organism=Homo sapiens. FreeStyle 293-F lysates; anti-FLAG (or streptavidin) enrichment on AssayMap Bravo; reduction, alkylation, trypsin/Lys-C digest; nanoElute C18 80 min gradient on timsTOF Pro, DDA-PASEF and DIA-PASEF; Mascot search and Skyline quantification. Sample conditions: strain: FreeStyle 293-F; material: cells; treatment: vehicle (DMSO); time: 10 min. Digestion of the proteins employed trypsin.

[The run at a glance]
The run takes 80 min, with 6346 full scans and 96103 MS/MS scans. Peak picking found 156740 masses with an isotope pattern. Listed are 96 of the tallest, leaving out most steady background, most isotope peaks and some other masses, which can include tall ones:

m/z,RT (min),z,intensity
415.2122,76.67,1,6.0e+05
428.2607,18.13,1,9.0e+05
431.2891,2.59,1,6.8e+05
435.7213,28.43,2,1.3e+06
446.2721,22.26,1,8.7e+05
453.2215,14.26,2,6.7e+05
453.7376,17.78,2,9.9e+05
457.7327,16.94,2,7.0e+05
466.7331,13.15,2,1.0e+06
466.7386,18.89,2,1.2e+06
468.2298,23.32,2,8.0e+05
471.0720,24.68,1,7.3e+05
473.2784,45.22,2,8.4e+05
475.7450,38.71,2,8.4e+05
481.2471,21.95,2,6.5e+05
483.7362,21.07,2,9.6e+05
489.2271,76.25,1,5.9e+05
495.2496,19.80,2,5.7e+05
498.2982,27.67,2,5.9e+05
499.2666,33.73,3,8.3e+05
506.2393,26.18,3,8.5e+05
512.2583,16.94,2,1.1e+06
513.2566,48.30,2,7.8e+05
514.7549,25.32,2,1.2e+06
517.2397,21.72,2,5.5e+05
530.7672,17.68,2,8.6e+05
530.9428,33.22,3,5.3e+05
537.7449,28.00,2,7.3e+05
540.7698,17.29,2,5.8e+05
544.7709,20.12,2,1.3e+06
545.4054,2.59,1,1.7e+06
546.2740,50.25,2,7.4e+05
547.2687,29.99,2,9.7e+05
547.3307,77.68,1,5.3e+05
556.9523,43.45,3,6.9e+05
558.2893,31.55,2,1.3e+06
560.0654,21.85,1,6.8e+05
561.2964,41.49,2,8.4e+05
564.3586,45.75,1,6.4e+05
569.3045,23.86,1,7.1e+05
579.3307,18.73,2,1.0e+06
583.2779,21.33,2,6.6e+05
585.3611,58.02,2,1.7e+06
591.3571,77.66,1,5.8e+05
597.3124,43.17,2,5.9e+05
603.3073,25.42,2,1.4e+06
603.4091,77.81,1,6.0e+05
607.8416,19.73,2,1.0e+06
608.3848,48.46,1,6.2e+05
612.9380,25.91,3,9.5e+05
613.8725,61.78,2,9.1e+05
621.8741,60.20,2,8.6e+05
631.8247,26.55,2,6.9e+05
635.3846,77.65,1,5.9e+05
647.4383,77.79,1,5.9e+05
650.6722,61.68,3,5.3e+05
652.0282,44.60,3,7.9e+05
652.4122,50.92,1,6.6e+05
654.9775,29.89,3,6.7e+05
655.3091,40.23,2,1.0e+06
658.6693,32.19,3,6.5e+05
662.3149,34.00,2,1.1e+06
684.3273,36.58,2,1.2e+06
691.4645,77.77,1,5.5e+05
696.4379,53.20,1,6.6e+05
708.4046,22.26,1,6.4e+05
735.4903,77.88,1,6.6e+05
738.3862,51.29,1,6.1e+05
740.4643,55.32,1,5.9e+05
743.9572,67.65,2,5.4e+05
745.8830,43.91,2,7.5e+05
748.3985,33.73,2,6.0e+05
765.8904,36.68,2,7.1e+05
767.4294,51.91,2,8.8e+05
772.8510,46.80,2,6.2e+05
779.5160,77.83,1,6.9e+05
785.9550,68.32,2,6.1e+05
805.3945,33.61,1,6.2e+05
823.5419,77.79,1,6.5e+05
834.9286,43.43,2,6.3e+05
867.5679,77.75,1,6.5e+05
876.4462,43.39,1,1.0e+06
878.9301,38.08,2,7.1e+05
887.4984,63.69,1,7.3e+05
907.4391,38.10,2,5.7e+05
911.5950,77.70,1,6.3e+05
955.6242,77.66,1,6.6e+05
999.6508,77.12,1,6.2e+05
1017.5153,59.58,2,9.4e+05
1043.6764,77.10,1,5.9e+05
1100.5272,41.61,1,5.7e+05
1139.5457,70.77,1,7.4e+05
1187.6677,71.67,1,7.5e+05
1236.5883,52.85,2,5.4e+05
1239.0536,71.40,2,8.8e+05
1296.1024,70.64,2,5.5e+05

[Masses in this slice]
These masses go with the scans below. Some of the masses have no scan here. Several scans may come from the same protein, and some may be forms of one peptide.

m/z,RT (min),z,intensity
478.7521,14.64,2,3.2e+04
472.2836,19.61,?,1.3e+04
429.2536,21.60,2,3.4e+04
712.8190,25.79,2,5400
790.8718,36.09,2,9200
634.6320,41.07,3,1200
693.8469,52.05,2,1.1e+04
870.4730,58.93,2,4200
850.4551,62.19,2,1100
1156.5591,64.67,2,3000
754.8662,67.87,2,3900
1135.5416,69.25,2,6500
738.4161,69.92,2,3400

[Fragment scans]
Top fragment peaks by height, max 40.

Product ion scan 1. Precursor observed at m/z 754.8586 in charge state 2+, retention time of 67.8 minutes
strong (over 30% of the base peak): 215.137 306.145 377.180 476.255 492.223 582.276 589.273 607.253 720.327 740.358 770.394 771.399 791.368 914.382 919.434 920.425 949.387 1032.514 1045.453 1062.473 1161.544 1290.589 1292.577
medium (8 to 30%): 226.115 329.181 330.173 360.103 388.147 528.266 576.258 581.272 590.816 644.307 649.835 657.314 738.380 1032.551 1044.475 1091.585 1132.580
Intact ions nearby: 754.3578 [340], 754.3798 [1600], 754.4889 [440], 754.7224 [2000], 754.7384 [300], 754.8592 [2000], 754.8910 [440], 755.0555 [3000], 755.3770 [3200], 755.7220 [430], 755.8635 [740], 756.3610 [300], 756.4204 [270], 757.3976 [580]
Peptide candidates:
  GVDNTFADELVELS (prob. 75%)
Peaks accounted for: 949.39 = b9, 1044.48 = b10-18, 1045.45 = b10-17, 1062.47 = b10, 1161.54 = b11, 1290.59 = b12

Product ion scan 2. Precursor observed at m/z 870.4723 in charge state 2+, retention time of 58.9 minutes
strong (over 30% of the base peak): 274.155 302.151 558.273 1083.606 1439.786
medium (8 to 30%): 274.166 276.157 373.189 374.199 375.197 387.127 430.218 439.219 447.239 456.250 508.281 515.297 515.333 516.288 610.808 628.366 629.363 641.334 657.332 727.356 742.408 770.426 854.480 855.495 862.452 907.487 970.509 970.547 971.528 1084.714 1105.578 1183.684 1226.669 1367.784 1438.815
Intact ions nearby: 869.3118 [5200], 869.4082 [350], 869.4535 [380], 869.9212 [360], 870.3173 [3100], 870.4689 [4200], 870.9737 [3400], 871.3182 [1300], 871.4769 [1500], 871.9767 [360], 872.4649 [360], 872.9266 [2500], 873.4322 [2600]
Peptide candidates:
  [Carbamidomethyl]-MIAGQVLDINLAAEPK (prob. 75%)
Peaks accounted for: 274.16 = a2, 302.15 = b2, 373.19 = b3, 430.22 = b4, 558.27 = b5, 628.37 = y6, 657.33 = b6, 742.41 = y7, 770.43 = b7, 855.50 = y8, 970.51 = y9, 1083.61 = y10, 1438.82 = y14

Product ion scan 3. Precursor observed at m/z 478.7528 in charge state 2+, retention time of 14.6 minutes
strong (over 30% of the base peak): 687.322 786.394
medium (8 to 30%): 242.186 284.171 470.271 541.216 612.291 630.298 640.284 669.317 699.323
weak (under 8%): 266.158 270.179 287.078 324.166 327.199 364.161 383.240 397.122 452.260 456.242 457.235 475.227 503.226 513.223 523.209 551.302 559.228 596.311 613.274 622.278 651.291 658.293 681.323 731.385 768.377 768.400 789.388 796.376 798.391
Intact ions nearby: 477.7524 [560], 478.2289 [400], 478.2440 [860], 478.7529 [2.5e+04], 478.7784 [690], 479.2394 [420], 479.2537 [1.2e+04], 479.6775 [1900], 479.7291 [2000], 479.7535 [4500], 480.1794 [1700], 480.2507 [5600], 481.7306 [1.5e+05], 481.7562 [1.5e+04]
Peptide candidates:
  [Carbamidomethyl]-IVGC[Carbamidomethyl]SVHK (prob. 90%)
Peaks accounted for: 242.19 = a2, 266.16 = y2-18, 270.18 = b2, 284.17 = y2, 324.17 = internal-SVH, 327.20 = b3, 383.24 = y3, 452.26 = y4-18, 470.27 = y4, 612.29 = y5-18, 613.27 = y5-17, 630.30 = y5, 669.32 = y6-18, 687.32 = y6, 768.38 = y7-18, 786.39 = y7

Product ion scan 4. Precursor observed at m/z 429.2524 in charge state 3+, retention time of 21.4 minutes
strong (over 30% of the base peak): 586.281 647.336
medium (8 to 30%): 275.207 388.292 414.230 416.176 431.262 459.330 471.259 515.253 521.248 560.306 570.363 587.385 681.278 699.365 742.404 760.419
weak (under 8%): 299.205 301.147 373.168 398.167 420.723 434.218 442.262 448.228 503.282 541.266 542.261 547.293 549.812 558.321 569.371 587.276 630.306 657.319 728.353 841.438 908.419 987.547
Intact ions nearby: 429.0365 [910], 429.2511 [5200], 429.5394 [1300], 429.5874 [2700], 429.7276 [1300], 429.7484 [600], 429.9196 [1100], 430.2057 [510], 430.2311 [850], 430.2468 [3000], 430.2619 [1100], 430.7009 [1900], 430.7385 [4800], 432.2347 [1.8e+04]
Peptide candidates:
  [Carbamidomethyl]-LKGDDLQAIKK (prob. 85%)
Peaks accounted for: 275.21 = y2, 299.21 = b2, 388.29 = y3, 416.18 = internal-KGDD, 459.33 = y4, 471.26 = b4, 549.81 = y10-17^2, 558.32 = y10^2, 570.36 = y5-17, 586.28 = b5, 587.39 = y5, 699.37 = b6, 987.55 = y9

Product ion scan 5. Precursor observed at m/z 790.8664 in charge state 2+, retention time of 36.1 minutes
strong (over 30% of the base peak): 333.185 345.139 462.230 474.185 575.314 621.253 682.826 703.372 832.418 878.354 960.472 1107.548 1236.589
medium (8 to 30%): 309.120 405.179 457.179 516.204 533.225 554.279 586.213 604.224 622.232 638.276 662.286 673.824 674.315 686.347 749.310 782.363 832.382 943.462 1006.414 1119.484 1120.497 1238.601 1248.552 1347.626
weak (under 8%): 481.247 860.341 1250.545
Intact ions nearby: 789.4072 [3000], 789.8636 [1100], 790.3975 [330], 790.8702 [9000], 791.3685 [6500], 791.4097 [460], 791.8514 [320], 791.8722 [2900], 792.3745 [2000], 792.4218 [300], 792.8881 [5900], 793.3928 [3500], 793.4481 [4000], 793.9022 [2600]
Peptide candidates:
  SEQEFQEQLESAR (prob. 99%)
Peaks accounted for: 333.19 = y3, 345.14 = b3, 405.18 = internal-QEF, 462.23 = y4, 474.19 = b4, 554.28 = y9^2, 575.31 = y5, 604.22 = b5-17, 621.25 = b5, 673.82 = y11-18^2, 674.32 = y11-17^2, 682.83 = y11^2, 686.35 = y6-17, 703.37 = y6, 749.31 = b6, 782.36 = precursor-17^2, 832.42 = y7, 860.34 = b7-18, 878.35 = b7, 943.46 = y8-17, 960.47 = y8, 1006.41 = b8, 1107.55 = y9, 1119.48 = b9, 1236.59 = y10, 1248.55 = b10, 1347.63 = y11-17

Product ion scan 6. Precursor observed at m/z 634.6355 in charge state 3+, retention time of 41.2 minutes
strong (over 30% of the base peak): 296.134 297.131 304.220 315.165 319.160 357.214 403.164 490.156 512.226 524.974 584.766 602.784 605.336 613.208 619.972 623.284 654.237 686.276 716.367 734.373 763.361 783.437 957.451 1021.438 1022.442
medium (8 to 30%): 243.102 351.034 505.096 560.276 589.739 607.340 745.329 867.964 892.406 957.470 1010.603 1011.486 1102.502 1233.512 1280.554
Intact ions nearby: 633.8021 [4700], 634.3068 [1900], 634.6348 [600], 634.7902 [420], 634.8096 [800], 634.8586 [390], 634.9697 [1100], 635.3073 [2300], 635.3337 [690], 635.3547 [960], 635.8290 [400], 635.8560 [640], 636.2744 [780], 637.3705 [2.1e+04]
Peptide candidates:
  H[Carbamidomethyl]TPLVEFEEEESDKR (prob. 20%)
  [Carbamidomethyl]-HTPLVEFEEEESDKR (prob. 15%)
Positional isomers that this scan does not fully resolve.
Fragments explained for the leading candidate: 296.13 = b2, 584.77 = y9^2, 605.34 = b5, 716.37 = b6-18, 734.37 = b6, 763.36 = y6, 892.41 = y7, 1021.44 = y8

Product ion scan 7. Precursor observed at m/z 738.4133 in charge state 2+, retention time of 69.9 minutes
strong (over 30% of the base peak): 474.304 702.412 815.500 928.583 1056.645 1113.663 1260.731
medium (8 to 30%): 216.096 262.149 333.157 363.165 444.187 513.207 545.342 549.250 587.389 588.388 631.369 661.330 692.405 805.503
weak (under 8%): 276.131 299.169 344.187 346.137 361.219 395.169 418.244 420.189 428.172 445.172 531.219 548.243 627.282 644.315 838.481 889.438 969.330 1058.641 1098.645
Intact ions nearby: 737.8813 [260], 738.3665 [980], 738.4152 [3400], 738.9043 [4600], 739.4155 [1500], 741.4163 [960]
Peptide candidates:
  SQFGQILDILVSR (prob. 99%)
Peaks accounted for: 216.10 = b2, 262.15 = y2, 299.17 = internal-GQI, 333.16 = internal-QFG, 344.19 = y3-17, 346.14 = b3-17, 361.22 = y3, 363.17 = b3, 420.19 = b4, 474.30 = y4, 531.22 = b5-17, 548.24 = b5, 587.39 = y5, 661.33 = b6, 702.41 = y6, 815.50 = y7, 889.44 = b8, 928.58 = y8, 1056.65 = y9, 1113.66 = y10, 1260.73 = y11

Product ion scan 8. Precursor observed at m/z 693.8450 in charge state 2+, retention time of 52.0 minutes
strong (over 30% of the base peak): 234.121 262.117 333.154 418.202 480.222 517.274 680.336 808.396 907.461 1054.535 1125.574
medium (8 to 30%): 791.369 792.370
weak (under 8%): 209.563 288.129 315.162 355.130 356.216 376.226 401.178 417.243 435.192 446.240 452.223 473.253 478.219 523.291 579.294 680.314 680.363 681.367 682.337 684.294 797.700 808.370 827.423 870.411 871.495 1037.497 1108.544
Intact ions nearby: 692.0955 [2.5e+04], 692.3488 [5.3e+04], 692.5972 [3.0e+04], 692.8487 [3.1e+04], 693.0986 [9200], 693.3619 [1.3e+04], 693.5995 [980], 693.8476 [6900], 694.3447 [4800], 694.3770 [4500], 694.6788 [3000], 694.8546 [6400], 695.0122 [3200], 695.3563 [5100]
Peptide candidates:
  [Carbamidomethyl]-GFAFVQYVNER (prob. 75%)
Peaks accounted for: 234.12 = a2, 262.12 = b2, 333.15 = b3, 401.18 = y3-17, 418.20 = y3, 446.24 = internal-AFVQ, 480.22 = b4, 517.27 = y4, 579.29 = b5, 680.34 = y5, 791.37 = y6-17, 808.40 = y6, 870.41 = b7, 907.46 = y7, 1037.50 = y8-17, 1054.54 = y8, 1108.54 = y9-17, 1125.57 = y9

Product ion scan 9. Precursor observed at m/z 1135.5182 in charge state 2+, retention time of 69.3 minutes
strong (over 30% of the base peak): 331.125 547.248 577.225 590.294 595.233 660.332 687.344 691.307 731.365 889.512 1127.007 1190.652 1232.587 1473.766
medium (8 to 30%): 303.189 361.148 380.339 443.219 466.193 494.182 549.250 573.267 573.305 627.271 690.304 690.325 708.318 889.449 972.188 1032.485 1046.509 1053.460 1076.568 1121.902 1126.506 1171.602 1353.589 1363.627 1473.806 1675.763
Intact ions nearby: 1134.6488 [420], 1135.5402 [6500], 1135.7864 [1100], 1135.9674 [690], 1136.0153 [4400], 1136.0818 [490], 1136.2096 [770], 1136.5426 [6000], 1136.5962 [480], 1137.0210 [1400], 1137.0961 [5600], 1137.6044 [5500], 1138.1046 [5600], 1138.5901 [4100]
Peptide candidates:
  DTNYTLNTDSLDWALYDHL (prob. 99%)
Peaks accounted for: 331.13 = b3, 466.19 = a4, 494.18 = b4, 547.25 = y4, 577.23 = b5-18, 595.23 = b5, 660.33 = y5, 690.30 = b6-18, 691.31 = b6-17, 708.32 = b6, 731.37 = y6, 1032.49 = y8, 1126.51 = precursor-18^2, 1127.01 = precursor-17^2, 1232.59 = y10, 1353.59 = b12, 1675.76 = y14

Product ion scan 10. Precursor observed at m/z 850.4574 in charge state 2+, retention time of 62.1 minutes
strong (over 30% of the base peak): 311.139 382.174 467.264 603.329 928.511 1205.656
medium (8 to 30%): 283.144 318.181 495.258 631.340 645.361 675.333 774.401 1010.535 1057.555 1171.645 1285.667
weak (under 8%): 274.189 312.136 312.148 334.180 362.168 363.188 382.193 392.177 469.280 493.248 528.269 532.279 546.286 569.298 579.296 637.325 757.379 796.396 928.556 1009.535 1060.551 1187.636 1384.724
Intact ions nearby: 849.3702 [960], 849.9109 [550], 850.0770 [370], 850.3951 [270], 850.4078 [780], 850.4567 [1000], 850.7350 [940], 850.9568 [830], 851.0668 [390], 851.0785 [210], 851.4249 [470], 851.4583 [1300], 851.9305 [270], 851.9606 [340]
Peptide candidates:
  YFAIPVGSGLGYIAGSK (prob. 35%)
Peaks accounted for: 283.14 = a2, 311.14 = b2, 382.17 = b3, 467.26 = a4, 495.26 = b4, 546.29 = y12-17^2, 603.33 = y13^2, 1009.54 = y11, 1010.54 = y11+i, 1187.64 = y13-18, 1205.66 = y13

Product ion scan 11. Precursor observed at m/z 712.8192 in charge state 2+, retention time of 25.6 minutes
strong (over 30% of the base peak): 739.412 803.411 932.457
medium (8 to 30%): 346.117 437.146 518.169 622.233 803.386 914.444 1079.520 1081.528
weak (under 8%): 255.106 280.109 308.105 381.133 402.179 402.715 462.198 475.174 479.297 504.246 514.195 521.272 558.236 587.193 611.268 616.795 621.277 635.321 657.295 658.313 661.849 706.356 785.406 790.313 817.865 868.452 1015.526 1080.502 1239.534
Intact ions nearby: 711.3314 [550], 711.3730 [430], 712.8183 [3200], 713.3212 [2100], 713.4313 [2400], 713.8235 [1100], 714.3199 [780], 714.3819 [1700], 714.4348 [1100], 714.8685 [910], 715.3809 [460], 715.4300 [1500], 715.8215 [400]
Peptide candidates:
  NAC[Carbamidomethyl]FEPANQM[Oxidation]VK (prob. 99%)
Peaks accounted for: 280.11 = internal-C[Carbamidomethyl]F-28, 308.11 = internal-C[Carbamidomethyl]F, 346.12 = b3, 437.15 = internal-C[Carbamidomethyl]FE, 475.17 = b4-18, 504.25 = y4-17, 521.27 = y4, 558.24 = internal-PANQM[Oxidation], 611.27 = y10-18^2, 622.23 = b5, 635.32 = y5, 706.36 = y6, 739.41 = y7-64, 790.31 = b7, 803.41 = y7, 868.45 = y8-64, 914.44 = y8-18, 932.46 = y8, 1015.53 = y9-64, 1079.52 = y9, 1239.53 = y10

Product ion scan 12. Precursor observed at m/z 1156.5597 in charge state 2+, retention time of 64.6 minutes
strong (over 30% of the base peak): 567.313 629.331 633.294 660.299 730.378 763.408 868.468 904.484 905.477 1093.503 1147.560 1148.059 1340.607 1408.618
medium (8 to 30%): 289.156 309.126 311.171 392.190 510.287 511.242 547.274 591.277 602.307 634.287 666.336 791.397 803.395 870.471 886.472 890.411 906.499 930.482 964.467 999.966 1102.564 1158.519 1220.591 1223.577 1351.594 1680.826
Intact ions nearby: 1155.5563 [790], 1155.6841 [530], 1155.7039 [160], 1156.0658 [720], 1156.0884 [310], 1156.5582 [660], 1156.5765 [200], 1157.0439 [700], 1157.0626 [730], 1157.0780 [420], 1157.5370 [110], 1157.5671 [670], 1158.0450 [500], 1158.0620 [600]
Peptide candidates:
  SLTTSGMLLGEEEFSYGYSLK (prob. 90%)
Peaks accounted for: 510.29 = y4, 547.27 = b6, 567.31 = y5, 660.30 = b7-18, 730.38 = y6, 791.40 = b8, 886.47 = b9-18, 904.48 = b9, 964.47 = y8, 1093.50 = y9, 1147.56 = precursor-18^2, 1148.06 = precursor-17^2, 1351.59 = y11, 1408.62 = y12

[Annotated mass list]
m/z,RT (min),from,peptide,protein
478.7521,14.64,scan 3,[Carbamidomethyl]-IVGC[Carbamidomethyl]SVHK,HNRNPC (or a close relative)
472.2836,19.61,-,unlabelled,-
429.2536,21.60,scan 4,[Carbamidomethyl]-LKGDDLQAIKK,HNRNPC
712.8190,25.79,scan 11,NAC[Carbamidomethyl]FEPANQM[Oxidation]VK,TUBA1A (or a close relative)
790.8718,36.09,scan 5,SEQEFQEQLESAR,MCCC1
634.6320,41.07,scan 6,H[Carbamidomethyl]TPLVEFEEEESDKR (only a guess),"MCCC1, if the peptide is right"
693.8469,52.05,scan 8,[Carbamidomethyl]-GFAFVQYVNER (uncertain),"HNRNPC, if the peptide is right"
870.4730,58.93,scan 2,[Carbamidomethyl]-MIAGQVLDINLAAEPK (uncertain),"HNRNPC, if the peptide is right"
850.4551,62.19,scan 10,YFAIPVGSGLGYIAGSK (only a guess),"SPNS1, if the peptide is right"
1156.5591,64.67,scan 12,SLTTSGMLLGEEEFSYGYSLK,HNRNPU
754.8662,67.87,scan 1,GVDNTFADELVELS (uncertain),"C1QBP, if the peptide is right"
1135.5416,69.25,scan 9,DTNYTLNTDSLDWALYDHL,C1QBP
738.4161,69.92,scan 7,SQFGQILDILVSR,SNRPA

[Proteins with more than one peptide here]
- Scans 3 and 4: 2 peptides of Heterogeneous nuclear ribonucleoproteins C1/C2 (HNRNPC, P07910). These scans cover residues 43-50 and 188-198 of its 306 residues. 1 of the peptides could also come from a close relative. Scans 2 and 8 may belong here too.